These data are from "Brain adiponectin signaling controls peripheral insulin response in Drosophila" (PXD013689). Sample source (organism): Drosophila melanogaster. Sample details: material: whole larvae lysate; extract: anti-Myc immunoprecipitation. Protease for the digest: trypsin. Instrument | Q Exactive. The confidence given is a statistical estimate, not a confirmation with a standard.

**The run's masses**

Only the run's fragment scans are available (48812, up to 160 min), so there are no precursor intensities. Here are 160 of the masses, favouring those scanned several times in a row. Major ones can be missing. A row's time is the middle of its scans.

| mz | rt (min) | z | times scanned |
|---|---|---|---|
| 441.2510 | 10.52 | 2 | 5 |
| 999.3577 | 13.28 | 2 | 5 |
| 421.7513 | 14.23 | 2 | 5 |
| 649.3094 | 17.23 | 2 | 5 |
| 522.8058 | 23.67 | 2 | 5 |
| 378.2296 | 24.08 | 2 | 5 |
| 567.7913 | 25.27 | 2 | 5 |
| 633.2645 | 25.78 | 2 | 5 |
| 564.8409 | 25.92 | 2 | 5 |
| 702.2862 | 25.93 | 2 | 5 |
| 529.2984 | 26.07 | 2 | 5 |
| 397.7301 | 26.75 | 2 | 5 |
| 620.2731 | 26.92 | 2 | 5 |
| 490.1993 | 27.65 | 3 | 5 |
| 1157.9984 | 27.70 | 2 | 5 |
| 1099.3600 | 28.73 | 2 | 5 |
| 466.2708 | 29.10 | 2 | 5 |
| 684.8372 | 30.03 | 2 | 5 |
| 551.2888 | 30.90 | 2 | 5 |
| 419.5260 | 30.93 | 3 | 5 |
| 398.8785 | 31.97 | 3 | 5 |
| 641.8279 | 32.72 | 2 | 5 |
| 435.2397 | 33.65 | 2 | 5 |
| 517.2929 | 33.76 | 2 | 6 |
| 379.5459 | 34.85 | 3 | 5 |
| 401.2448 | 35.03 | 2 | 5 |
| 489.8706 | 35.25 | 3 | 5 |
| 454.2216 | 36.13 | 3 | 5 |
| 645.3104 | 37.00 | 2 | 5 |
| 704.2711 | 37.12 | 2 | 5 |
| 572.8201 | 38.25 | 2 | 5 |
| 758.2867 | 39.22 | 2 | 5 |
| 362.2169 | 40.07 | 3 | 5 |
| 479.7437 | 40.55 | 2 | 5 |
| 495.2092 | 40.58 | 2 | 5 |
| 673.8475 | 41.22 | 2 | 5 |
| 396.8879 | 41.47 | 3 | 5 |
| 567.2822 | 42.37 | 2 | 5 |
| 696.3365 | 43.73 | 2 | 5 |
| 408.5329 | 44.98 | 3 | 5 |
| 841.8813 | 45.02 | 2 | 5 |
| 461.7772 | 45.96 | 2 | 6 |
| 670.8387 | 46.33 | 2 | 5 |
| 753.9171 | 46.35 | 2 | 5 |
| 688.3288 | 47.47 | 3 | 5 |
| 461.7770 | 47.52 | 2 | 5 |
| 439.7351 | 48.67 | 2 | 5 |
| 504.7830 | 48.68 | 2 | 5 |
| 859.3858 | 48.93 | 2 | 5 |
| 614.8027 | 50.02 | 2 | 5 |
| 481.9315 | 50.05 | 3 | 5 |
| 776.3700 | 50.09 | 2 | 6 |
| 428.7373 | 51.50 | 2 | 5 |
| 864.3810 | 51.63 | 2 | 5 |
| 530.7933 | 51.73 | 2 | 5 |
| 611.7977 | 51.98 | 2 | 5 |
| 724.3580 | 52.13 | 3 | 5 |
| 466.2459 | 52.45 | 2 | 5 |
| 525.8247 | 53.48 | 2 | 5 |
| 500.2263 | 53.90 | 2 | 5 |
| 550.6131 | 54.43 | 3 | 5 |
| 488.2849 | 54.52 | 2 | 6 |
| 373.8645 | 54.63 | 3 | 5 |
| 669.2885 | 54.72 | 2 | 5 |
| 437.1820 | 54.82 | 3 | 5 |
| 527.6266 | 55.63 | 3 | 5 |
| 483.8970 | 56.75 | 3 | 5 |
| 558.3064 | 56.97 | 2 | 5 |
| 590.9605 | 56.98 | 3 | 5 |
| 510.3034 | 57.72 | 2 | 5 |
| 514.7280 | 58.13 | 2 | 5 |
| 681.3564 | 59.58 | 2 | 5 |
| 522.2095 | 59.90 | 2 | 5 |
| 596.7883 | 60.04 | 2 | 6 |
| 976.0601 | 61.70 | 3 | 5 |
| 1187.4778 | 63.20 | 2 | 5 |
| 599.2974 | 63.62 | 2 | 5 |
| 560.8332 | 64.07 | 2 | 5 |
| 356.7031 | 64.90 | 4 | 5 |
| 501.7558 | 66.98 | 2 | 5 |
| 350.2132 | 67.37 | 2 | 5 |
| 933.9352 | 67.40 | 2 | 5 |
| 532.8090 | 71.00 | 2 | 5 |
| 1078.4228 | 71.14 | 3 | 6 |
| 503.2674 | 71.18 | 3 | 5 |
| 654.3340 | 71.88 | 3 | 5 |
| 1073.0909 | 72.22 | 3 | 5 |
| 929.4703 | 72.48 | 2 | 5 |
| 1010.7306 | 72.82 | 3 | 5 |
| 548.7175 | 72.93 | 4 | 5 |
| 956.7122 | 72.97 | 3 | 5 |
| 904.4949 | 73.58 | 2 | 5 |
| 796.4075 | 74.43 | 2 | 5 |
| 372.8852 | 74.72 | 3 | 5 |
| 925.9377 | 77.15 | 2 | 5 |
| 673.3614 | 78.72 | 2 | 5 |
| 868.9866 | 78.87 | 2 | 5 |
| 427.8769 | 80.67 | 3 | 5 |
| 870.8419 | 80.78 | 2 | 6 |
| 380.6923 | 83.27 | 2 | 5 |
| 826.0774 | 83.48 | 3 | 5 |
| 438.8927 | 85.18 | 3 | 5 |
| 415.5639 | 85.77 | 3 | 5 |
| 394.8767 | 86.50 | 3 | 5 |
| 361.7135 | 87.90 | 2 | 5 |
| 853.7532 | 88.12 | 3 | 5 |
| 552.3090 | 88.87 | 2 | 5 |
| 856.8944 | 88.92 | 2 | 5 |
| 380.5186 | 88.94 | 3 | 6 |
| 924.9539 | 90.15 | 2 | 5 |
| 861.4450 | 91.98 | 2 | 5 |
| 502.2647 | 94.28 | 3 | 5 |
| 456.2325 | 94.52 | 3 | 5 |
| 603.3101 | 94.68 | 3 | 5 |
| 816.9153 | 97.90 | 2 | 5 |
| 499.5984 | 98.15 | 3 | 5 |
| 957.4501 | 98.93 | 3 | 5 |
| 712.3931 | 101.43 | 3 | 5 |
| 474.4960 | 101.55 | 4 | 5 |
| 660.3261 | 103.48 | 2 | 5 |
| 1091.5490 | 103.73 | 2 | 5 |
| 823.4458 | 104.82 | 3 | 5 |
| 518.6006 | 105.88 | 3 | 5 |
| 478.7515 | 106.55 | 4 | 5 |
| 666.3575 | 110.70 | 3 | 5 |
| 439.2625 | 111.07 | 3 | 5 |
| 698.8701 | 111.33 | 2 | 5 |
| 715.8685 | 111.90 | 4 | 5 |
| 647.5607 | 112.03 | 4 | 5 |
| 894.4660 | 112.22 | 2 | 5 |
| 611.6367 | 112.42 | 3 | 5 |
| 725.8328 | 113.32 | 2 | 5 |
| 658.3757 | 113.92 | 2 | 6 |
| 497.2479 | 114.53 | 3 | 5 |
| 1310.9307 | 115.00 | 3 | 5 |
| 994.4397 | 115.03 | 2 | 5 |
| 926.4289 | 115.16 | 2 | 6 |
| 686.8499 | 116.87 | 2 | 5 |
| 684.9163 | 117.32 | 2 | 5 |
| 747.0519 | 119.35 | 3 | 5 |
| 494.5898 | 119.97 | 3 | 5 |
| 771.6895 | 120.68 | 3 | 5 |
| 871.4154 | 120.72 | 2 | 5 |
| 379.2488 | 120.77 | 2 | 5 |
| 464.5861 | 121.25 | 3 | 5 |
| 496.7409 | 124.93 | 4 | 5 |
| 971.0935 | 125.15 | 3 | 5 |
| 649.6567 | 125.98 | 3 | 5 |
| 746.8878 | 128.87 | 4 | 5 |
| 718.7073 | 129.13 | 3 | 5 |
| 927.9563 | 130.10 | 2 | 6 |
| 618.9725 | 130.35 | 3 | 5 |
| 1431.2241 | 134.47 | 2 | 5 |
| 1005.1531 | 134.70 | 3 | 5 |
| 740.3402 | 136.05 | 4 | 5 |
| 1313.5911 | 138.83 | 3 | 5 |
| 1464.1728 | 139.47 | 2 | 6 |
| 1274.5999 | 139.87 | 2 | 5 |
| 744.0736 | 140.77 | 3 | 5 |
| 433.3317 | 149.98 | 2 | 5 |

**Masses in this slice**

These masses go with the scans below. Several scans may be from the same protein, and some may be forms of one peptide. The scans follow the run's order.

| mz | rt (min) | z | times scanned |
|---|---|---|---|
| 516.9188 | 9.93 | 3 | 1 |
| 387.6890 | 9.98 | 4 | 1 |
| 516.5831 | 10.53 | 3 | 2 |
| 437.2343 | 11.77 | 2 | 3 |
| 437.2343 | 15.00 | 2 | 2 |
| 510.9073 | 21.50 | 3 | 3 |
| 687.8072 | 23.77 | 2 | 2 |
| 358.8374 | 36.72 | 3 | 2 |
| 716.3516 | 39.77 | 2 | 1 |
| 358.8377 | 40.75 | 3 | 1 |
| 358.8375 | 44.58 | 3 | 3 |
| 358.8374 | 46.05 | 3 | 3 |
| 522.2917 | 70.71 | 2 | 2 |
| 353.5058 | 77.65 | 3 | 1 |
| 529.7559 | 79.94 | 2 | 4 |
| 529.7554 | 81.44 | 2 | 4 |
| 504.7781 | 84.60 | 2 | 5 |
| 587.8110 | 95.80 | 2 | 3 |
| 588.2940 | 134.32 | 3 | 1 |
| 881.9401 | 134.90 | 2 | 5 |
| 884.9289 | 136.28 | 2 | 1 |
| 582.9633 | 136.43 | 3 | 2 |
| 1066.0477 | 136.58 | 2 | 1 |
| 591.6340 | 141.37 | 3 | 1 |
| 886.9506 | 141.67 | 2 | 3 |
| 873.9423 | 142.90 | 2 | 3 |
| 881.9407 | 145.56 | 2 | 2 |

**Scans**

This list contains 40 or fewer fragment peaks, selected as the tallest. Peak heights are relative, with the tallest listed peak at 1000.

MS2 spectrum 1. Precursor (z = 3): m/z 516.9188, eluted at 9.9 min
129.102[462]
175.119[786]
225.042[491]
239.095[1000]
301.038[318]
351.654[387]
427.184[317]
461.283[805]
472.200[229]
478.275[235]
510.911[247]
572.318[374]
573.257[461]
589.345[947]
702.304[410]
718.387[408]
Top hit: C[Carbamidomethyl]RQQEQEQGTKR as its M+1 isotope
Assignment confidence: 99%
Close rivals: none close
From: IP13321p (Dmel\CG15784, Q9W4C1)
Peak annotations:
m/z 175.119: y1
m/z 461.283: y4
m/z 589.345: y5
m/z 718.387: y6
m/z 573.257: b4
m/z 702.304: b5
m/z 351.654: b5^2
m/z 572.318: y5-NH3
m/z 427.184: b3-H2O
m/z 510.911: precursor-NH3^3

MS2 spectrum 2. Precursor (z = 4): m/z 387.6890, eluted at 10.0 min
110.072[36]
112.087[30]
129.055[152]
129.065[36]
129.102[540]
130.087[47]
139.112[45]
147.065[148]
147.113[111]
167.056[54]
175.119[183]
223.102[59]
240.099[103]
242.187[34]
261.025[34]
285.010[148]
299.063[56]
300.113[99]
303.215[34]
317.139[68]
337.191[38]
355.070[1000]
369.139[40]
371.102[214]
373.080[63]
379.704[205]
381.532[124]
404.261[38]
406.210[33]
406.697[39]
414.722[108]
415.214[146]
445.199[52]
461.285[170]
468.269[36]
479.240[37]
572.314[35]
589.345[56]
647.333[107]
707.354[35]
Top hit: C[Carbamidomethyl]RQQEQEQGTKR
Assignment confidence: 99%
Close rivals: none close
From: IP13321p (Dmel\CG15784, Q9W4C1)
Peak annotations:
m/z 175.119: y1
m/z 303.215: y2
m/z 404.261: y3
m/z 461.285: y4
m/z 589.345: y5
m/z 317.139: b2
m/z 445.199: b3
m/z 223.102: b3^2
m/z 572.314: y5-NH3
m/z 414.722: y7-H2O^2
m/z 415.214: y7-NH3^2
m/z 479.240: y8-H2O^2
m/z 300.113: b2-NH3
m/z 112.087: immonium R-NH3

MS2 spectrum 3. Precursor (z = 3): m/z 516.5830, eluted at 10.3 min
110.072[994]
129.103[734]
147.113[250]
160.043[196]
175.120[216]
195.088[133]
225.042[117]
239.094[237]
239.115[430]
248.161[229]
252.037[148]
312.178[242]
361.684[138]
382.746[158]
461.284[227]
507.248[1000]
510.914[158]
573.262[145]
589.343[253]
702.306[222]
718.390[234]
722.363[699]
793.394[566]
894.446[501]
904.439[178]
Same neutral mass as scan 2, in a different charge state and at about the same time. Shared peaks include scan 2's y1, y4 and y5.
Top hit: C[Carbamidomethyl]RQQEQEQGTKR
Assignment confidence: 99%
Close rivals: none close
From: IP13321p (Dmel\CG15784, Q9W4C1)
Peak annotations:
m/z 175.120: y1
m/z 461.284: y4
m/z 589.343: y5
m/z 718.390: y6
m/z 573.262: b4
m/z 702.306: b5
m/z 510.914: precursor-NH3^3

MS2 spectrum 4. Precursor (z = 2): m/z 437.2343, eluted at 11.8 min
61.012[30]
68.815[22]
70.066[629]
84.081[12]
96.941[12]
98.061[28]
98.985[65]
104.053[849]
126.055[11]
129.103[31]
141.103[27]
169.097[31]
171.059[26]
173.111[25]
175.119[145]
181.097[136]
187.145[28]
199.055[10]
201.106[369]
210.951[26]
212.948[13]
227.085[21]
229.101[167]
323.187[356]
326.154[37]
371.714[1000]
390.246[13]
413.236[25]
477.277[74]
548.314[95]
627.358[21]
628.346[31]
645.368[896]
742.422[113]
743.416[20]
Top hit: MPPASSKR
Assignment confidence: 99%
Close rivals: none close
From: IP13321p (Dmel\CG15784, Q9W4C1)
Peak annotations:
m/z 175.119: y1
m/z 390.246: y3
m/z 477.277: y4
m/z 548.314: y5
m/z 645.368: y6
m/z 323.187: y6^2
m/z 742.422: y7
m/z 371.714: y7^2
m/z 229.101: b2
m/z 326.154: b3
m/z 627.358: y6-H2O
m/z 628.346: y6-NH3
m/z 201.106: a2
m/z 141.103: internal PA-CO
m/z 169.097: internal PA
m/z 70.066: immonium P
m/z 84.081: immonium K-NH3
m/z 104.053: immonium M

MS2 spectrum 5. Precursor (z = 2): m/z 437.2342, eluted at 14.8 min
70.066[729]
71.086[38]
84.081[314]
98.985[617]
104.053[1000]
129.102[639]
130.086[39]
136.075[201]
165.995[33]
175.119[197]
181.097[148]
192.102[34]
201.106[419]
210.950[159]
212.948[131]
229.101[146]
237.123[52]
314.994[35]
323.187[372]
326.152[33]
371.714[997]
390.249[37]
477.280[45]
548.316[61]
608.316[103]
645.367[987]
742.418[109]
Same precursor as scan 4, but 3 min later. Recurring here: that scan's y1, y3, y4, y5, y6, y6^2, y7 and y7^2.
Top hit: MPPASSKR
Assignment confidence: 99%
Close rivals: none close
From: IP13321p (Dmel\CG15784, Q9W4C1)
Peak annotations:
m/z 175.119: y1
m/z 390.249: y3
m/z 477.280: y4
m/z 548.316: y5
m/z 645.367: y6
m/z 323.187: y6^2
m/z 742.418: y7
m/z 371.714: y7^2
m/z 229.101: b2
m/z 326.152: b3
m/z 201.106: a2
m/z 70.066: immonium P
m/z 84.081: immonium K-NH3
m/z 104.053: immonium M

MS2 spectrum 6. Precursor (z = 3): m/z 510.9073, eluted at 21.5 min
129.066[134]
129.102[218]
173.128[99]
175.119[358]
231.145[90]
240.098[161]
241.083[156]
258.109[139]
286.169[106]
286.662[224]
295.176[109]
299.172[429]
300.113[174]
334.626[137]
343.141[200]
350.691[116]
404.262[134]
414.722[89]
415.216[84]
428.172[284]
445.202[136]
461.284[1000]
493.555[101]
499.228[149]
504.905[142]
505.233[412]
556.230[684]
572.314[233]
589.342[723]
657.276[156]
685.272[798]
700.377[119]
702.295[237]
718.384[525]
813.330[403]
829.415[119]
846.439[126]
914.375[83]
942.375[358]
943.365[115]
Relative to scan 2, this peptide measures about 17.03 Da lighter. Shared peaks include scan 2's y1, y3, y4 and y5. Shifted by that mass: scan 2's b2 to 300.113, b3 to 428.172.
Top hit: C[Pyro-carbamidomethyl]RQQEQEQGTKR
Assignment confidence: 75%
Close rivals: none close
From: IP13321p (Dmel\CG15784, Q9W4C1), if the peptide is right
Peak annotations:
m/z 175.119: y1
m/z 404.262: y3
m/z 461.284: y4
m/z 231.145: y4^2
m/z 589.342: y5
m/z 295.176: y5^2
m/z 718.384: y6
m/z 846.439: y7
m/z 300.113: b2
m/z 428.172: b3
m/z 556.230: b4
m/z 685.272: b5
m/z 343.141: b5^2
m/z 813.330: b6
m/z 942.375: b7
m/z 572.314: y5-NH3
m/z 286.169: y5-H2O^2
m/z 286.662: y5-NH3^2
m/z 700.377: y6-H2O
m/z 350.691: y6-H2O^2
m/z 829.415: y7-NH3
m/z 414.722: y7-H2O^2
m/z 415.216: y7-NH3^2
m/z 334.626: b5-NH3^2
m/z 657.276: a5
m/z 914.375: a7
m/z 504.905: precursor-H2O^3
m/z 505.233: precursor-NH3^3
m/z 240.098: internal QE-H2O
m/z 258.109: internal QE

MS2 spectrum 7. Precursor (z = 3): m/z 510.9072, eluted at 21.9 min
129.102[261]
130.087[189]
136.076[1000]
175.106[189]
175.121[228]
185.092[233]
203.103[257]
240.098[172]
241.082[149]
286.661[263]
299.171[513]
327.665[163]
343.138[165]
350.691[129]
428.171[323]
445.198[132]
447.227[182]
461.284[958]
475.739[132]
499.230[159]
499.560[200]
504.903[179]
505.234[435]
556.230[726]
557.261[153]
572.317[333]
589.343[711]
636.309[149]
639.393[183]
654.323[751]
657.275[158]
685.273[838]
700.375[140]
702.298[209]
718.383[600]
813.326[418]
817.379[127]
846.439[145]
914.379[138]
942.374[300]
Relative to scan 2, the neutral mass is about 17.03 Da lighter. Shared peaks include scan 2's y1, y4 and y5. Shifted by that mass: that scan's b3 to 428.171.
Top hit: C[Pyro-carbamidomethyl]RQQEQEQGTKR
Assignment confidence: 70%
Close rivals: none close
From: IP13321p (Dmel\CG15784, Q9W4C1), if the peptide is right
Peak annotations:
m/z 175.121: y1
m/z 461.284: y4
m/z 589.343: y5
m/z 718.383: y6
m/z 846.439: y7
m/z 428.171: b3
m/z 556.230: b4
m/z 685.273: b5
m/z 343.138: b5^2
m/z 813.326: b6
m/z 942.374: b7
m/z 572.317: y5-NH3
m/z 286.661: y5-NH3^2
m/z 700.375: y6-H2O
m/z 350.691: y6-H2O^2
m/z 657.275: a5
m/z 914.379: a7
m/z 504.903: precursor-H2O^3
m/z 505.234: precursor-NH3^3

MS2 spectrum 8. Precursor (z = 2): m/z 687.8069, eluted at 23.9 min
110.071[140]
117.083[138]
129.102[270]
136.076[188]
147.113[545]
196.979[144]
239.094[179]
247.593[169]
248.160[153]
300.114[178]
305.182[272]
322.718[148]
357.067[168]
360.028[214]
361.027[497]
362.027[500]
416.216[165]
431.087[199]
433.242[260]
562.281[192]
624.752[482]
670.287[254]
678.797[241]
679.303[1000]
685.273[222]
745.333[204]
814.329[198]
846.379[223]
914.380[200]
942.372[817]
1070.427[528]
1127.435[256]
Top hit: C[Pyro-carbamidomethyl]RQQEQEQGTK
Assignment confidence: 75%
Close rivals: none close
From: IP13321p (Dmel\CG15784, Q9W4C1), if the peptide is right
Peak annotations:
m/z 147.113: y1
m/z 248.160: y2
m/z 305.182: y3
m/z 433.242: y4
m/z 562.281: y5
m/z 300.114: b2
m/z 685.273: b5
m/z 942.372: b7
m/z 1070.427: b8
m/z 129.102: y1-H2O
m/z 416.216: y4-NH3
m/z 914.380: a7
m/z 678.797: precursor-H2O^2

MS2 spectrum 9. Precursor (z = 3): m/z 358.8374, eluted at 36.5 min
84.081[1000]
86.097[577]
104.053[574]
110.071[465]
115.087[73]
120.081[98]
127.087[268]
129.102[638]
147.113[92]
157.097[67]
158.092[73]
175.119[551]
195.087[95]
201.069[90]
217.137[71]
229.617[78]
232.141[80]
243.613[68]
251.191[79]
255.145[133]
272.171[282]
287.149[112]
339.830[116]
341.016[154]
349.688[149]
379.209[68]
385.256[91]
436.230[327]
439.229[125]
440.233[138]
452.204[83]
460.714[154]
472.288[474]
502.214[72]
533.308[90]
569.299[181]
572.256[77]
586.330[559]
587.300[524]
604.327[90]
Top hit: GPHGH[Oxidation]HGFGR
Assignment confidence: 45%
Close rivals: GPH[Oxidation]GHHGFGR (prob. 25%); GPHGHH[Oxidation]GFGR (prob. 5%)
From: IP13321p (Dmel\CG15784, Q9W4C1), if the peptide is right
Peak annotations for the first candidate:
m/z 175.119: y1
m/z 232.141: y2
m/z 379.209: y3
m/z 436.230: y4
m/z 287.149: y5^2
m/z 460.714: y8^2
m/z 339.830: y9^3
m/z 502.214: b5
m/z 158.092: y1-NH3
m/z 452.204: y8-NH3^2
m/z 127.087: a2
m/z 110.071: immonium H
m/z 120.081: immonium F

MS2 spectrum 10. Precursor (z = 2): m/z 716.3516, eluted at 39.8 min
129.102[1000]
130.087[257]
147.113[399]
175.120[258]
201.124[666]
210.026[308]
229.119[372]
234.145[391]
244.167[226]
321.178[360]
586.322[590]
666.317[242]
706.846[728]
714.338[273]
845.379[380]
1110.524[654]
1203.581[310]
Top hit: VEEEARMPPASSK as its M+1 isotope
Assignment confidence: 98%
Close rivals: none close
From: IP13321p (Dmel\CG15784, Q9W4C1)
Peak annotations:
m/z 147.113: y1
m/z 234.145: y2
m/z 321.178: y3
m/z 586.322: y6
m/z 666.317: y12^2
m/z 229.119: b2
m/z 714.338: b6
m/z 845.379: b7
m/z 1110.524: b10
m/z 129.102: y1-H2O
m/z 130.087: y1-NH3
m/z 201.124: a2
m/z 706.846: precursor-H2O^2

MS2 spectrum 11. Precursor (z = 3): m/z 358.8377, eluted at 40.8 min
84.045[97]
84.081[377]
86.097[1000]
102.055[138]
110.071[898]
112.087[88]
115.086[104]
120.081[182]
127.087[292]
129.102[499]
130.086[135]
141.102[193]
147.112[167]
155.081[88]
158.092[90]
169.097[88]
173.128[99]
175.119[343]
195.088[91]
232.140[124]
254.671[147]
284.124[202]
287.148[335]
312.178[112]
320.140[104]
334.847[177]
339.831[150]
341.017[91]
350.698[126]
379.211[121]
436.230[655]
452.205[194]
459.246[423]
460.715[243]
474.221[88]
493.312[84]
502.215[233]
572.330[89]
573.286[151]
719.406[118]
Top hit: GPHGH[Oxidation]HGFGR
Assignment confidence: 45%
Close rivals: GPH[Oxidation]GHHGFGR (prob. 30%)
From: IP13321p (Dmel\CG15784, Q9W4C1), if the peptide is right
Peak annotations for the first candidate:
m/z 175.119: y1
m/z 232.140: y2
m/z 379.211: y3
m/z 436.230: y4
m/z 573.286: y5
m/z 287.148: y5^2
m/z 460.715: y8^2
m/z 339.831: y9^3
m/z 155.081: b2
m/z 502.215: b5
m/z 320.140: b6^2
m/z 158.092: y1-NH3
m/z 452.205: y8-NH3^2
m/z 127.087: a2
m/z 474.221: a5
m/z 195.088: internal HG
m/z 110.071: immonium H
m/z 112.087: immonium R-NH3
m/z 120.081: immonium F

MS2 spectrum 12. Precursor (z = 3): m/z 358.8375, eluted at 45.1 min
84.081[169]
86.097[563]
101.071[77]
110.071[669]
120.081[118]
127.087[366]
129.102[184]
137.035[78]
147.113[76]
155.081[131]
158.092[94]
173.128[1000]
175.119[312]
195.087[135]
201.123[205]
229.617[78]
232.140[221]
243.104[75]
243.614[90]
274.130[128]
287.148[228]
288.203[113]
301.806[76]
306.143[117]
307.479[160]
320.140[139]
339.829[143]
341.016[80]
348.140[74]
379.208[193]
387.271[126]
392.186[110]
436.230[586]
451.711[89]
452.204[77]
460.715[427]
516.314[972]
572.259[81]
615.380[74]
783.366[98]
Top hit: GPHGH[Oxidation]HGFGR
Assignment confidence: 50%
Close rivals: GPHGHH[Oxidation]GFGR (prob. 20%)
From: IP13321p (Dmel\CG15784, Q9W4C1), if the peptide is right
Peak annotations for the first candidate:
m/z 175.119: y1
m/z 232.140: y2
m/z 379.208: y3
m/z 436.230: y4
m/z 287.148: y5^2
m/z 783.366: y7
m/z 392.186: y7^2
m/z 460.715: y8^2
m/z 307.479: y8^3
m/z 339.829: y9^3
m/z 155.081: b2
m/z 320.140: b6^2
m/z 158.092: y1-NH3
m/z 452.204: y8-NH3^2
m/z 274.130: b3-H2O
m/z 127.087: a2
m/z 195.087: internal HG
m/z 348.140: internal HGH[Oxidation]
m/z 110.071: immonium H
m/z 120.081: immonium F

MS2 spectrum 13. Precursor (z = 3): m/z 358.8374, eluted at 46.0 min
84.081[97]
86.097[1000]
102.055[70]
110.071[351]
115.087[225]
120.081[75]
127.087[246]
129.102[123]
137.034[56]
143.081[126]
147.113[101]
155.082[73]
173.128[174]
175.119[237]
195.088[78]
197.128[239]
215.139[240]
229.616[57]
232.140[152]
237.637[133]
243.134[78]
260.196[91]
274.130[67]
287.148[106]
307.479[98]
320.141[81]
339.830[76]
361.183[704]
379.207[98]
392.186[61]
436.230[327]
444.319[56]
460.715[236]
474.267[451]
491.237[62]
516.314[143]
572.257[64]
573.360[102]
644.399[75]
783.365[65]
Top hit: GPHGH[Oxidation]HGFGR
Assignment confidence: 55%
Close rivals: GPHGHH[Oxidation]GFGR (prob. 15%)
From: IP13321p (Dmel\CG15784, Q9W4C1), if the peptide is right
Peak annotations for the first candidate:
m/z 175.119: y1
m/z 232.140: y2
m/z 379.207: y3
m/z 436.230: y4
m/z 287.148: y5^2
m/z 783.365: y7
m/z 392.186: y7^2
m/z 460.715: y8^2
m/z 307.479: y8^3
m/z 339.830: y9^3
m/z 155.082: b2
m/z 320.141: b6^2
m/z 274.130: b3-H2O
m/z 127.087: a2
m/z 110.071: immonium H
m/z 120.081: immonium F

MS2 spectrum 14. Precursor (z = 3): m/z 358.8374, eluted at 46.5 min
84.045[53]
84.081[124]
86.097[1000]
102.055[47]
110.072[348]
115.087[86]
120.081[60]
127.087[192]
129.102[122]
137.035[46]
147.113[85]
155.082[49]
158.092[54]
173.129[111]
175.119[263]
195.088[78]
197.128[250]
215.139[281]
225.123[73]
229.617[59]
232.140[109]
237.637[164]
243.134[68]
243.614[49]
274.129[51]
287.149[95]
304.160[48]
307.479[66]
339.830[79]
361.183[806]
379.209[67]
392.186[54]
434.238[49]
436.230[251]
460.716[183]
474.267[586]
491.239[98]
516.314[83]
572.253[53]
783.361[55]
Top hit: GPHGH[Oxidation]HGFGR
Assignment confidence: 50%
Close rivals: GPHGHH[Oxidation]GFGR (prob. 20%)
From: IP13321p (Dmel\CG15784, Q9W4C1), if the peptide is right
Peak annotations for the first candidate:
m/z 175.119: y1
m/z 232.140: y2
m/z 379.209: y3
m/z 436.230: y4
m/z 287.149: y5^2
m/z 783.361: y7
m/z 392.186: y7^2
m/z 460.716: y8^2
m/z 307.479: y8^3
m/z 339.830: y9^3
m/z 155.082: b2
m/z 158.092: y1-NH3
m/z 274.129: b3-H2O
m/z 127.087: a2
m/z 110.072: immonium H
m/z 120.081: immonium F

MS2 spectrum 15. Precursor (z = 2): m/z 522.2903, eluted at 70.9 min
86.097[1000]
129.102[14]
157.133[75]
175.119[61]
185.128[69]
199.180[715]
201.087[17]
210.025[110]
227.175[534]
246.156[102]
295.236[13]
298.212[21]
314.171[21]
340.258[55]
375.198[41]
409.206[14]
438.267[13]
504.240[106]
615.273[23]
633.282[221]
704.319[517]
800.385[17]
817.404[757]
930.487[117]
Top hit: ILLAEEEAR
Assignment confidence: 99%
Close rivals: none close
From: IP13321p (Dmel\CG15784, Q9W4C1)
Peak annotations:
m/z 175.119: y1
m/z 246.156: y2
m/z 375.198: y3
m/z 504.240: y4
m/z 633.282: y5
m/z 704.319: y6
m/z 817.404: y7
m/z 409.206: y7^2
m/z 930.487: y8
m/z 227.175: b2
m/z 340.258: b3
m/z 615.273: y5-H2O
m/z 199.180: a2
m/z 157.133: internal LA-CO
m/z 185.128: internal LA
m/z 201.087: internal AE
m/z 298.212: internal LLA
m/z 314.171: internal LAE
m/z 86.097: immonium L/I

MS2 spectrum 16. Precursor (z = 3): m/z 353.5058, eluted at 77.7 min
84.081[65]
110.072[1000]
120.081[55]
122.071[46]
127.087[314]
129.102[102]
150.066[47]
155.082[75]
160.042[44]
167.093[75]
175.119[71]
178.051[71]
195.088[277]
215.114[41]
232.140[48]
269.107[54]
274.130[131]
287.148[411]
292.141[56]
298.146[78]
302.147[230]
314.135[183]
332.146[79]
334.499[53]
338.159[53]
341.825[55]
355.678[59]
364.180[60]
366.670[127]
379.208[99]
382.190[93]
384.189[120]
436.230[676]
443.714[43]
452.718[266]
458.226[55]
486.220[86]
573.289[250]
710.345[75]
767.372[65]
Top hit: GPHGHHGFGR
Assignment confidence: 99%
Close rivals: none close
From: IP13321p (Dmel\CG15784, Q9W4C1)
Peak annotations:
m/z 175.119: y1
m/z 232.140: y2
m/z 379.208: y3
m/z 436.230: y4
m/z 573.289: y5
m/z 287.148: y5^2
m/z 710.345: y6
m/z 355.678: y6^2
m/z 767.372: y7
m/z 384.189: y7^2
m/z 452.718: y8^2
m/z 302.147: y8^3
m/z 334.499: y9^3
m/z 155.082: b2
m/z 292.141: b3
m/z 486.220: b5
m/z 215.114: y2-NH3
m/z 274.130: b3-H2O
m/z 127.087: a2
m/z 458.226: a5
m/z 167.093: internal HG-CO
m/z 195.088: internal HG
m/z 332.146: internal HGH
m/z 110.072: immonium H
m/z 120.081: immonium F

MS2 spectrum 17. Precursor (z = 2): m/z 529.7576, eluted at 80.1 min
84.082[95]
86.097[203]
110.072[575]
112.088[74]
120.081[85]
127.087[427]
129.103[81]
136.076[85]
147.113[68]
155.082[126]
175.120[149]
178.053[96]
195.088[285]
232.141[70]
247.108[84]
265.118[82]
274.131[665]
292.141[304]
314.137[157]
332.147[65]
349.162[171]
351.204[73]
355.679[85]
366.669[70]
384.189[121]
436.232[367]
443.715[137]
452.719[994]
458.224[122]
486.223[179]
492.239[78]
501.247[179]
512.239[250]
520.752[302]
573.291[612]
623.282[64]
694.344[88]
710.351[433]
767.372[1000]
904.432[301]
Same neutral mass as scan 16, at another charge, but 2 min later. Recurring here: that scan's y2, y4, y5, y6, y6^2, y7, y7^2 and y8^2.
Top hit: GPHGHHGFGR
Assignment confidence: 99%
Close rivals: none close
From: IP13321p (Dmel\CG15784, Q9W4C1)
Peak annotations:
m/z 175.120: y1
m/z 232.141: y2
m/z 436.232: y4
m/z 573.291: y5
m/z 710.351: y6
m/z 355.679: y6^2
m/z 767.372: y7
m/z 384.189: y7^2
m/z 904.432: y8
m/z 452.719: y8^2
m/z 501.247: y9^2
m/z 155.082: b2
m/z 292.141: b3
m/z 349.162: b4
m/z 486.223: b5
m/z 623.282: b6
m/z 274.131: b3-H2O
m/z 127.087: a2
m/z 458.224: a5
m/z 520.752: precursor-H2O^2
m/z 195.088: internal HG
m/z 332.147: internal HGH
m/z 110.072: immonium H
m/z 112.088: immonium R-NH3
m/z 120.081: immonium F

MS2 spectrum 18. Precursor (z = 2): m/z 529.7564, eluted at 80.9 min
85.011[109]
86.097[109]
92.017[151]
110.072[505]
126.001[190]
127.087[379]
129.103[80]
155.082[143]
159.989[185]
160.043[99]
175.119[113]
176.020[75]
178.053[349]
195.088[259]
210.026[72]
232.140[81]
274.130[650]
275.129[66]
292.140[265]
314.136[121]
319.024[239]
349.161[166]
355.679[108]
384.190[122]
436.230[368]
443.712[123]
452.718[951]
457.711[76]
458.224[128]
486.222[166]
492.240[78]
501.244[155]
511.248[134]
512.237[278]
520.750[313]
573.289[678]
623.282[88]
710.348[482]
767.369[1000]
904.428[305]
The same precursor as scan 17. Shared peaks include scan 17's y5, y6, y6^2, y7, y7^2, y8, y8^2 and y9^2.
Top hit: GPHGHHGFGR
Assignment confidence: 99%
Close rivals: none close
From: IP13321p (Dmel\CG15784, Q9W4C1)
Peak annotations:
m/z 175.119: y1
m/z 232.140: y2
m/z 436.230: y4
m/z 573.289: y5
m/z 710.348: y6
m/z 355.679: y6^2
m/z 767.369: y7
m/z 384.190: y7^2
m/z 904.428: y8
m/z 452.718: y8^2
m/z 501.244: y9^2
m/z 155.082: b2
m/z 292.140: b3
m/z 349.161: b4
m/z 486.222: b5
m/z 623.282: b6
m/z 274.130: b3-H2O
m/z 127.087: a2
m/z 458.224: a5
m/z 520.750: precursor-H2O^2
m/z 195.088: internal HG
m/z 110.072: immonium H

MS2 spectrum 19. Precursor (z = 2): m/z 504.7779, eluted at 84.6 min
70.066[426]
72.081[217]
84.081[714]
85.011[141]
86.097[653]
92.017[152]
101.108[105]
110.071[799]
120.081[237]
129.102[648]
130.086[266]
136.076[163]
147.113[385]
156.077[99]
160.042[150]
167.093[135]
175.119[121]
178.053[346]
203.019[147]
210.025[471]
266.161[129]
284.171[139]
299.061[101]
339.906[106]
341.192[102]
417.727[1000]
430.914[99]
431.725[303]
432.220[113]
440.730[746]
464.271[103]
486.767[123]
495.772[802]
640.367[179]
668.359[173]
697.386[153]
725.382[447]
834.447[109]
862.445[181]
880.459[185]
Top hit: RLGHGFGHK
Assignment confidence: 99%
Close rivals: none close
From: IP13321p (Dmel\CG15784, Q9W4C1)
Peak annotations:
m/z 147.113: y1
m/z 284.171: y2
m/z 341.192: y3
m/z 464.271: b4
m/z 668.359: b6
m/z 725.382: b7
m/z 862.445: b8
m/z 431.725: b8^2
m/z 129.102: y1-H2O
m/z 130.086: y1-NH3
m/z 266.161: y2-H2O
m/z 640.367: a6
m/z 697.386: a7
m/z 834.447: a8
m/z 495.772: precursor-H2O^2
m/z 84.081: immonium K-NH3
m/z 86.097: immonium L/I
m/z 101.108: immonium K
m/z 110.071: immonium H
m/z 120.081: immonium F

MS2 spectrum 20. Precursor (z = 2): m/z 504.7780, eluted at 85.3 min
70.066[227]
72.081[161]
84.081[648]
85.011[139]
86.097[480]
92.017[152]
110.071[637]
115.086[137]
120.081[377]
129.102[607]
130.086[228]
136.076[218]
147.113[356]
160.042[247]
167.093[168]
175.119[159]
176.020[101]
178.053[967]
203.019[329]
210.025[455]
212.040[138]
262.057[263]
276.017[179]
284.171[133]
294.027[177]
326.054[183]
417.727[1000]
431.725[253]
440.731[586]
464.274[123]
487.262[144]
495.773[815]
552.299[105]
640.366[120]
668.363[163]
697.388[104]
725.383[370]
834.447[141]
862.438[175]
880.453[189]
The same precursor as scan 19. Shared peaks include that scan's b4, b6, b7, b8, b8^2, y1 and y2.
Top hit: RLGHGFGHK
Assignment confidence: 99%
Close rivals: none close
From: IP13321p (Dmel\CG15784, Q9W4C1)
Peak annotations:
m/z 147.113: y1
m/z 284.171: y2
m/z 464.274: b4
m/z 668.363: b6
m/z 725.383: b7
m/z 862.438: b8
m/z 431.725: b8^2
m/z 129.102: y1-H2O
m/z 130.086: y1-NH3
m/z 640.366: a6
m/z 697.388: a7
m/z 834.447: a8
m/z 495.773: precursor-H2O^2
m/z 84.081: immonium K-NH3
m/z 86.097: immonium L/I
m/z 110.071: immonium H
m/z 120.081: immonium F

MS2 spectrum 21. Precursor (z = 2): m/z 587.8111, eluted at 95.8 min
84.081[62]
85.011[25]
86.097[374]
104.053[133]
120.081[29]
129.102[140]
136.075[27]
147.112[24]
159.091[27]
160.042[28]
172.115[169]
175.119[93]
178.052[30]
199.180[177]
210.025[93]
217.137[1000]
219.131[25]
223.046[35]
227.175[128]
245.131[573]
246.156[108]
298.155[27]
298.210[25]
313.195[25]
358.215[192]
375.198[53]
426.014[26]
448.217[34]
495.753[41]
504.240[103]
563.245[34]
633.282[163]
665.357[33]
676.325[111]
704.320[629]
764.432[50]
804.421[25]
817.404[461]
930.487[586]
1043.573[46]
Against scan 15, the neutral mass is about 131.04 Da heavier. Shared peaks include that scan's y1, y2, y3, y4, y5, y6, y7 and y8. Shifted by that mass: that scan's b2 to 358.215 (b3 here).
Top hit: MILLAEEEAR
Assignment confidence: 99%
Close rivals: none close
From: IP13321p (Dmel\CG15784, Q9W4C1)
Peak annotations:
m/z 175.119: y1
m/z 246.156: y2
m/z 375.198: y3
m/z 504.240: y4
m/z 633.282: y5
m/z 704.320: y6
m/z 817.404: y7
m/z 930.487: y8
m/z 1043.573: y9
m/z 245.131: b2
m/z 358.215: b3
m/z 217.137: a2
m/z 199.180: internal IL-CO
m/z 227.175: internal IL
m/z 298.210: internal LLA
m/z 86.097: immonium L/I
m/z 104.053: immonium M

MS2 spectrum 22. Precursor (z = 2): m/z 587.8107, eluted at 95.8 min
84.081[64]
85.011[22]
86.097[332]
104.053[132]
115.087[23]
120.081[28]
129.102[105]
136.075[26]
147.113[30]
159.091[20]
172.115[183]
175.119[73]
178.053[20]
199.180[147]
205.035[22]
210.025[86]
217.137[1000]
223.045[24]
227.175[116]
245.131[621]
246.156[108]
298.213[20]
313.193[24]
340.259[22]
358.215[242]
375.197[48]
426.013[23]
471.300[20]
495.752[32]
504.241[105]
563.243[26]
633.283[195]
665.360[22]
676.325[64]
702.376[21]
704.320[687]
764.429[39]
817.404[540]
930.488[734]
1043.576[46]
The same precursor as scan 21 and at about the same time. The peaks in common include that scan's y2, y3, y4, y5, y6, y7, y8 and y9.
Top hit: MILLAEEEAR
Assignment confidence: 99%
Close rivals: none close
From: IP13321p (Dmel\CG15784, Q9W4C1)
Peak annotations:
m/z 175.119: y1
m/z 246.156: y2
m/z 375.197: y3
m/z 504.241: y4
m/z 633.283: y5
m/z 704.320: y6
m/z 817.404: y7
m/z 930.488: y8
m/z 1043.576: y9
m/z 245.131: b2
m/z 358.215: b3
m/z 471.300: b4
m/z 217.137: a2
m/z 199.180: internal IL-CO
m/z 227.175: internal IL
m/z 298.213: internal LLA
m/z 340.259: internal ILL
m/z 86.097: immonium L/I
m/z 104.053: immonium M

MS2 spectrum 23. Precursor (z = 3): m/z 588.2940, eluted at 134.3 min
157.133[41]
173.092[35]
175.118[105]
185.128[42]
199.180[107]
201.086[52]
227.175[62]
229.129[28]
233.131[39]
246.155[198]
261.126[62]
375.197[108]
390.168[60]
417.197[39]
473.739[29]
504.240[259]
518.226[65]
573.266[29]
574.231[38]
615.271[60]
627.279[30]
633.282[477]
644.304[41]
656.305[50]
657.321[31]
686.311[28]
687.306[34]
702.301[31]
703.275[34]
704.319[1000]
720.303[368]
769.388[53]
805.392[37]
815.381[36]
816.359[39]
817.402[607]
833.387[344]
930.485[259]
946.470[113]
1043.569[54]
Against scan 21, this peptide measures about 588.25 Da heavier. The peaks in common include scan 21's y2, y3, y4, y5, y6, y7, y8 and y9. Moved by the same mass: that scan's b2 to 833.387 (b7 here), b3 to 946.470 (b8 here).
Top hit: M[Oxidation]LEQAMILLAEEEAR
Assignment confidence: 99%
Close rivals: none close
From: IP13321p (Dmel\CG15784, Q9W4C1)
Peak annotations:
m/z 175.118: y1
m/z 246.155: y2
m/z 375.197: y3
m/z 504.240: y4
m/z 633.282: y5
m/z 704.319: y6
m/z 817.402: y7
m/z 930.485: y8
m/z 1043.569: y9
m/z 261.126: b2
m/z 390.168: b3
m/z 518.226: b4
m/z 720.303: b6
m/z 833.387: b7
m/z 946.470: b8
m/z 229.129: y2-NH3
m/z 615.271: y5-H2O
m/z 686.311: y6-H2O
m/z 656.305: b6-CH4SO
m/z 703.275: b6-NH3
m/z 769.388: b7-CH4SO
m/z 815.381: b7-H2O
m/z 816.359: b7-NH3
m/z 233.131: a2
m/z 805.392: a7
m/z 157.133: internal LA-CO
m/z 173.092: internal AE-CO
m/z 185.128: internal LA
m/z 199.180: internal IL-CO
m/z 201.086: internal AE
m/z 227.175: internal IL

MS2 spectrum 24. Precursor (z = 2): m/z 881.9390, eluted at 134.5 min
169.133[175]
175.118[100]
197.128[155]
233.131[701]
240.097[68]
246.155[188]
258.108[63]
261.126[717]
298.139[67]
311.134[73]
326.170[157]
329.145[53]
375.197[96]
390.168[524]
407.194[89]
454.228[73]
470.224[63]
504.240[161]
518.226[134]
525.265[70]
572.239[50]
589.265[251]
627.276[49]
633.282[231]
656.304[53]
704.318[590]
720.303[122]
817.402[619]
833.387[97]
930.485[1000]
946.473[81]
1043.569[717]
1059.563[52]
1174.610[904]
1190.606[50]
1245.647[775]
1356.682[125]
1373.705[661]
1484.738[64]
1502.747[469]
Same neutral mass as scan 23, at another charge and at about the same time. The peaks in common include that scan's y2, y3, y4, y5, y6, y7, y8 and y9.
Top hit: M[Oxidation]LEQAMILLAEEEAR
Assignment confidence: 99%
Close rivals: none close
From: IP13321p (Dmel\CG15784, Q9W4C1)
Peak annotations:
m/z 175.118: y1
m/z 246.155: y2
m/z 375.197: y3
m/z 504.240: y4
m/z 633.282: y5
m/z 704.318: y6
m/z 817.402: y7
m/z 930.485: y8
m/z 1043.569: y9
m/z 1174.610: y10
m/z 1245.647: y11
m/z 1373.705: y12
m/z 1502.747: y13
m/z 261.126: b2
m/z 390.168: b3
m/z 518.226: b4
m/z 589.265: b5
m/z 720.303: b6
m/z 833.387: b7
m/z 946.473: b8
m/z 1059.563: b9
m/z 1356.682: y12-NH3
m/z 1484.738: y13-H2O
m/z 197.128: b2-CH4SO
m/z 326.170: b3-CH4SO
m/z 454.228: b4-CH4SO
m/z 525.265: b5-CH4SO
m/z 572.239: b5-NH3
m/z 656.304: b6-CH4SO
m/z 233.131: a2
m/z 240.097: internal EQ-H2O
m/z 258.108: internal EQ
m/z 311.134: internal EQA-H2O
m/z 329.145: internal EQA

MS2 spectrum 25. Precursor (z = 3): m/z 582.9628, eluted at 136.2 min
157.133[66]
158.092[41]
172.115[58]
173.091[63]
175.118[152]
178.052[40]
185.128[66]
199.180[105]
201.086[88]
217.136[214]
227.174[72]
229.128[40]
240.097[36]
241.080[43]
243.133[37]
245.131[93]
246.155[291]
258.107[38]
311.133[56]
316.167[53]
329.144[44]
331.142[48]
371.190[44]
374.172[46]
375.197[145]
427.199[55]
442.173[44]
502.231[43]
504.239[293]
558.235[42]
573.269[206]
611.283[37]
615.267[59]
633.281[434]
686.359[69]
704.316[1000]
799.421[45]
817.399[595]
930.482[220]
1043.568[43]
Against scan 23, this peptide measures about 15.99 Da lighter. The peaks in common include scan 23's y1, y2, y3, y4 and y5. Moved by the same mass: scan 23's b2 to 245.131, b3 to 374.172, b4 to 502.231, b7 to 817.399, b8 to 930.482.
Top hit: MLEQAMILLAEEEAR
Assignment confidence: 99%
Close rivals: none close
From: IP13321p (Dmel\CG15784, Q9W4C1)
Peak annotations:
m/z 175.118: y1
m/z 246.155: y2
m/z 375.197: y3
m/z 504.239: y4
m/z 633.281: y5
m/z 245.131: b2
m/z 374.172: b3
m/z 502.231: b4
m/z 573.269: b5
m/z 817.399: b7
m/z 930.482: b8
m/z 1043.568: b9
m/z 158.092: y1-NH3
m/z 229.128: y2-NH3
m/z 615.267: y5-H2O
m/z 799.421: y14-H2O^2
m/z 217.136: a2
m/z 157.133: internal LA-CO
m/z 173.091: internal AE-CO
m/z 185.128: internal LA
m/z 199.180: internal IL-CO
m/z 201.086: internal AE
m/z 227.174: internal IL
m/z 240.097: internal EQ-H2O
m/z 243.133: internal LE
m/z 258.107: internal EQ
m/z 311.133: internal EQA-H2O
m/z 316.167: internal AMI
m/z 329.144: internal EQA
m/z 331.142: internal QAM
m/z 371.190: internal LEQ

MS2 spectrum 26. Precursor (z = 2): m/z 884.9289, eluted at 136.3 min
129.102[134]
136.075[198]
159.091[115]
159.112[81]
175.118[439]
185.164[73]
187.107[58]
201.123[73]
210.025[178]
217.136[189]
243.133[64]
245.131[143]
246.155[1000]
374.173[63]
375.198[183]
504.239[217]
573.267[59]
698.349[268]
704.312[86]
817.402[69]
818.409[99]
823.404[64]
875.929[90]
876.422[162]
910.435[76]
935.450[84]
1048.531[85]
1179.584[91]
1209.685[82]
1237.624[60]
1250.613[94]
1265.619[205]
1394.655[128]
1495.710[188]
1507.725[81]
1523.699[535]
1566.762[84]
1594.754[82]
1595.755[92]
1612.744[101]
Compared with scan 25, this peptide measures about 21.98 Da heavier. Recurring here: that scan's b2, b3, b5, b7, y1, y2, y3 and y4.
Top hit: MLEQAMILLAEEEAR with a sodium ion in place of a proton (+21.982 Da); the site is not settled
Assignment confidence: 90%
Close rivals: none close
From: IP13321p (Dmel\CG15784, Q9W4C1)
Peak annotations:
m/z 175.118: y1
m/z 246.155: y2
m/z 375.198: y3
m/z 504.239: y4
m/z 698.349: y12^2
m/z 245.131: b2
m/z 374.173: b3
m/z 573.267: b5
m/z 704.312: b6
m/z 817.402: b7
m/z 1265.619: b11
m/z 1394.655: b12
m/z 1523.699: b13
m/z 1594.754: b14
m/z 935.450: y8-NH3
m/z 1048.531: y9-NH3
m/z 1250.613: y11-NH3
m/z 217.136: a2
m/z 1237.624: a11
m/z 1495.710: a13
m/z 875.929: precursor-H2O^2
m/z 876.422: precursor-NH3^2
m/z 243.133: internal LE
m/z 1595.755: b14 iso1

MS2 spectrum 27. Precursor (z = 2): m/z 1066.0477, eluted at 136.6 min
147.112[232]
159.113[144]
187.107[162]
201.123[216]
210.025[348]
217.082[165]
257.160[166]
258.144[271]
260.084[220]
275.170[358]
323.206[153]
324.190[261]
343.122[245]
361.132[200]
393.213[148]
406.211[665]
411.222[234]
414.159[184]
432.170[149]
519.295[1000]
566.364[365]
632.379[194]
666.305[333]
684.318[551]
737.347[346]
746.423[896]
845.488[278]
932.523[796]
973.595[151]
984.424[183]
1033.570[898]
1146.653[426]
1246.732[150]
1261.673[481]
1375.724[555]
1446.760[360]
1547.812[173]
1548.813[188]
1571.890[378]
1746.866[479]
Top hit: VQ[Deamidated]RMLEQAMILLAEEEAR
Assignment confidence: 50%
Close rivals: DTTNVMRNRALPANASPFR (prob. 15%); VQRMLEQAMILLAEEEAR as its M+1 isotope (prob. 5%)
From: IP13321p (Dmel\CG15784, Q9W4C1), if the peptide is right
Peak annotations for the first candidate:
m/z 1746.866: y15
m/z 201.123: a2

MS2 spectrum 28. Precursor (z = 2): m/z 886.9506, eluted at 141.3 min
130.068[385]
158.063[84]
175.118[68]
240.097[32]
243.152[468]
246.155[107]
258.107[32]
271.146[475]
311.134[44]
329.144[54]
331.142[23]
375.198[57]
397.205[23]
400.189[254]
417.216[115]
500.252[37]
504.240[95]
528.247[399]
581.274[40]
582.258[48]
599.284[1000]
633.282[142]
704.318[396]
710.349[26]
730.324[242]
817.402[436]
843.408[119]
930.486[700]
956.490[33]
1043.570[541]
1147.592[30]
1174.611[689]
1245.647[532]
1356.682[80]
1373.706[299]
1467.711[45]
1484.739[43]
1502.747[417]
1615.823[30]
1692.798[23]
Against scan 25, this peptide measures about 26.02 Da heavier. Recurring here: scan 25's y1, y2, y3, y4 and y5. Moved by the same mass: that scan's b2 to 271.146, b3 to 400.189, b4 to 528.247, b5 to 599.284, b7 to 843.408.
Top hit: [Delta:H(2)C(2)]-MLEQAMILLAEEEAR
Assignment confidence: 70%
Close rivals: none close
From: IP13321p (Dmel\CG15784, Q9W4C1), if the peptide is right
Peak annotations:
m/z 175.118: y1
m/z 246.155: y2
m/z 375.198: y3
m/z 504.240: y4
m/z 633.282: y5
m/z 704.318: y6
m/z 817.402: y7
m/z 930.486: y8
m/z 1043.570: y9
m/z 1174.611: y10
m/z 1245.647: y11
m/z 1373.706: y12
m/z 1502.747: y13
m/z 1615.823: y14
m/z 158.063: b1
m/z 271.146: b2
m/z 400.189: b3
m/z 528.247: b4
m/z 599.284: b5
m/z 730.324: b6
m/z 843.408: b7
m/z 956.490: b8
m/z 1356.682: y12-NH3
m/z 1484.739: y13-H2O
m/z 581.274: b5-H2O
m/z 582.258: b5-NH3
m/z 130.068: a1
m/z 243.152: a2
m/z 500.252: a4
m/z 240.097: internal EQ-H2O
m/z 258.107: internal EQ
m/z 311.134: internal EQA-H2O
m/z 329.144: internal EQA
m/z 331.142: internal QAM

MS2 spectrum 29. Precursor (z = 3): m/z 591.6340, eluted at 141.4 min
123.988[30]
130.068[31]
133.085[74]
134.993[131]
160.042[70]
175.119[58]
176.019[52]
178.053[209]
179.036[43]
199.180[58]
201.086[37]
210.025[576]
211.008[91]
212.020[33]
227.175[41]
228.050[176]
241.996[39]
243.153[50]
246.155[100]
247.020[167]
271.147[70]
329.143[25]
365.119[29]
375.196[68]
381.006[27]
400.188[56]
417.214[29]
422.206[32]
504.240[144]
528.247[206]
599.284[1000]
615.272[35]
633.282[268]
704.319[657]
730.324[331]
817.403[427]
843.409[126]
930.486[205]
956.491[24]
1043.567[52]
Against scan 25, this peptide measures about 26.01 Da heavier. The peaks in common include scan 25's y1, y2, y3, y4 and y5. Moved by the same mass: that scan's b2 to 271.147, b3 to 400.188, b4 to 528.247, b5 to 599.284, b7 to 843.409.
Top hit: [Delta:H(2)C(2)]-MLEQAMILLAEEEAR
Assignment confidence: 90%
Close rivals: none close
From: IP13321p (Dmel\CG15784, Q9W4C1)
Peak annotations:
m/z 175.119: y1
m/z 246.155: y2
m/z 375.196: y3
m/z 504.240: y4
m/z 633.282: y5
m/z 704.319: y6
m/z 817.403: y7
m/z 930.486: y8
m/z 1043.567: y9
m/z 271.147: b2
m/z 400.188: b3
m/z 528.247: b4
m/z 599.284: b5
m/z 730.324: b6
m/z 843.409: b7
m/z 956.491: b8
m/z 615.272: y5-H2O
m/z 130.068: a1
m/z 243.153: a2
m/z 199.180: internal IL-CO
m/z 201.086: internal AE
m/z 227.175: internal IL
m/z 329.143: internal EQA

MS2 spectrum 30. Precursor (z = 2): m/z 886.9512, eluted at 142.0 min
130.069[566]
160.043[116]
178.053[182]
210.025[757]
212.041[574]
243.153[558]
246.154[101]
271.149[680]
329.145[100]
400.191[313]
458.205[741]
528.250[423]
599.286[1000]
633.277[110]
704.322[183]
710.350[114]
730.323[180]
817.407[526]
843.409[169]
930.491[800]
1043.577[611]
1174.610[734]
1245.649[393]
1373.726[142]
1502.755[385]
The same neutral mass as scan 29, at another charge. Recurring here: that scan's b6, b7, y2, y5, y6, y7, y8 and y9.
Top hit: [Delta:H(2)C(2)]-MLEQAMILLAEEEAR
Assignment confidence: 85%
Close rivals: none close
From: IP13321p (Dmel\CG15784, Q9W4C1)
Peak annotations:
m/z 246.154: y2
m/z 633.277: y5
m/z 704.322: y6
m/z 817.407: y7
m/z 930.491: y8
m/z 1043.577: y9
m/z 1174.610: y10
m/z 1245.649: y11
m/z 1373.726: y12
m/z 1502.755: y13
m/z 271.149: b2
m/z 400.191: b3
m/z 528.250: b4
m/z 599.286: b5
m/z 730.323: b6
m/z 843.409: b7
m/z 130.069: a1
m/z 243.153: a2
m/z 329.145: internal EQA

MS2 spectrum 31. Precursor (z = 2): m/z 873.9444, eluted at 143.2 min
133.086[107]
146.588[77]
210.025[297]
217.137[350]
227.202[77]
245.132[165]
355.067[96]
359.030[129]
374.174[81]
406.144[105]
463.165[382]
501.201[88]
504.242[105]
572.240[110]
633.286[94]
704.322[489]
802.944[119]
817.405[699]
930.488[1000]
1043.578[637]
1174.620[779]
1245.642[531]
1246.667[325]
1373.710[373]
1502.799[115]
The same neutral mass as scan 25, in a different charge state, but 7 min later. Recurring here: that scan's b2, b3, b7, b8, b9, y4 and y5.
Top hit: MLEQAMILLAEEEAR
Assignment confidence: 99%
Close rivals: none close
From: IP13321p (Dmel\CG15784, Q9W4C1)
Peak annotations:
m/z 504.242: y4
m/z 633.286: y5
m/z 1174.620: y10
m/z 1245.642: y11
m/z 1373.710: y12
m/z 245.132: b2
m/z 374.174: b3
m/z 704.322: b6
m/z 817.405: b7
m/z 930.488: b8
m/z 1043.578: b9
m/z 217.137: a2

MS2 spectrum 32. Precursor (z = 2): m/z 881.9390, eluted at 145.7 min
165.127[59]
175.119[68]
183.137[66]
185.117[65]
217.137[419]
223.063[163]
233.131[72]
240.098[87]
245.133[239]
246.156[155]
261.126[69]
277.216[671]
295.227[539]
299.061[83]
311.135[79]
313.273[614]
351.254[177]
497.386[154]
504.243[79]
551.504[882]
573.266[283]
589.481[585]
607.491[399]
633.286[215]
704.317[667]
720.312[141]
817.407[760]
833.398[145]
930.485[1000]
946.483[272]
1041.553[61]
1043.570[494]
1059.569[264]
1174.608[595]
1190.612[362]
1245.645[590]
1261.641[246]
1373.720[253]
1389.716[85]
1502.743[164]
The same precursor as scan 24, but 11 min later. A modification may sit on another residue here, which would move the fragments between the two sites. Recurring here: scan 24's y1, y2, y4, y5, y6, y7, y8 and y9.
Top hit: MLEQAM[Oxidation]ILLAEEEAR
Assignment confidence: 95%
Close rivals: none close
From: IP13321p (Dmel\CG15784, Q9W4C1)
Peak annotations:
m/z 175.119: y1
m/z 246.156: y2
m/z 504.243: y4
m/z 633.286: y5
m/z 704.317: y6
m/z 817.407: y7
m/z 930.485: y8
m/z 1043.570: y9
m/z 1190.612: y10
m/z 1261.641: y11
m/z 1389.716: y12
m/z 245.133: b2
m/z 573.266: b5
m/z 720.312: b6
m/z 833.398: b7
m/z 946.483: b8
m/z 1059.569: b9
m/z 1041.553: b9-H2O
m/z 217.137: a2
m/z 233.131: internal M[Oxidation]I-CO
m/z 261.126: internal M[Oxidation]I

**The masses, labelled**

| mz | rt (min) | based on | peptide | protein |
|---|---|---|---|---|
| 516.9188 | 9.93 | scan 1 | C[Carbamidomethyl]RQQEQEQGTKR as its M+1 isotope | IP13321p (Q9W4C1) |
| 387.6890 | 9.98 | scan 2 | C[Carbamidomethyl]RQQEQEQGTKR | IP13321p (Q9W4C1) |
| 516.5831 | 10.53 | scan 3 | C[Carbamidomethyl]RQQEQEQGTKR | IP13321p (Q9W4C1) |
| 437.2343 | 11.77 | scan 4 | MPPASSKR | IP13321p (Q9W4C1) |
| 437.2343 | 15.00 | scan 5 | MPPASSKR | IP13321p (Q9W4C1) |
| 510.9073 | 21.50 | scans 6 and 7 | C[Pyro-carbamidomethyl]RQQEQEQGTKR (uncertain) | IP13321p (Q9W4C1), if the peptide is right |
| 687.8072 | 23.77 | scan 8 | C[Pyro-carbamidomethyl]RQQEQEQGTK (uncertain) | IP13321p (Q9W4C1), if the peptide is right |
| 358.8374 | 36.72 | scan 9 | GPHGH[Oxidation]HGFGR (only a guess) | IP13321p (Q9W4C1), if the peptide is right |
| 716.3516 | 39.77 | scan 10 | VEEEARMPPASSK as its M+1 isotope | IP13321p (Q9W4C1) |
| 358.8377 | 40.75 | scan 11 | GPHGH[Oxidation]HGFGR (only a guess) | IP13321p (Q9W4C1), if the peptide is right |
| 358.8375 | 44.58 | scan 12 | GPHGH[Oxidation]HGFGR (uncertain) | IP13321p (Q9W4C1), if the peptide is right |
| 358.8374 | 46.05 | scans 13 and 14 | GPHGH[Oxidation]HGFGR (uncertain) | IP13321p (Q9W4C1), if the peptide is right |
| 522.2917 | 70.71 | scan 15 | ILLAEEEAR | IP13321p (Q9W4C1) |
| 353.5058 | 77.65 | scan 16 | GPHGHHGFGR | IP13321p (Q9W4C1) |
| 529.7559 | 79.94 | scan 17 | GPHGHHGFGR | IP13321p (Q9W4C1) |
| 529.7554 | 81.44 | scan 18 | GPHGHHGFGR | IP13321p (Q9W4C1) |
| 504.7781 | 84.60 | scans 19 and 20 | RLGHGFGHK | IP13321p (Q9W4C1) |
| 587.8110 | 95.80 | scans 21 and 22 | MILLAEEEAR | IP13321p (Q9W4C1) |
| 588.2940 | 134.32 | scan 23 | M[Oxidation]LEQAMILLAEEEAR | IP13321p (Q9W4C1) |
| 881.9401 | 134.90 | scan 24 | M[Oxidation]LEQAMILLAEEEAR | IP13321p (Q9W4C1) |
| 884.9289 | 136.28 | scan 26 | MLEQAMILLAEEEAR, carrying a sodium ion in place of a proton (+21.982 Da) at an undetermined site | IP13321p (Q9W4C1) |
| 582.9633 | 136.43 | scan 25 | MLEQAMILLAEEEAR | IP13321p (Q9W4C1) |
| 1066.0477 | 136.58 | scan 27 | VQ[Deamidated]RMLEQAMILLAEEEAR (only a guess) | IP13321p (Q9W4C1), if the peptide is right |
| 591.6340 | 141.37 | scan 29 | [Delta:H(2)C(2)]-MLEQAMILLAEEEAR | IP13321p (Q9W4C1) |
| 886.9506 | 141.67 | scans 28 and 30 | [Delta:H(2)C(2)]-MLEQAMILLAEEEAR | IP13321p (Q9W4C1) |
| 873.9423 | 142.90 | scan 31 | MLEQAMILLAEEEAR | IP13321p (Q9W4C1) |
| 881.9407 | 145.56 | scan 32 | MLEQAM[Oxidation]ILLAEEEAR | IP13321p (Q9W4C1) |

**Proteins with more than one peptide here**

- Scans 1, 2, 3, 4, 5, 10, 15, 16, 17, 18, 19, 20, 21, 22, 23, 24, 25, 26, 29, 30, 31 and 32: 8 peptides of IP13321p (Dmel\CG15784, Q9W4C1). These scans cover residues 39-52, 66-92 and 175-193 of its 554 residues. Scans 6, 7, 8, 9, 11, 12, 13, 14, 27 and 28 may belong here too.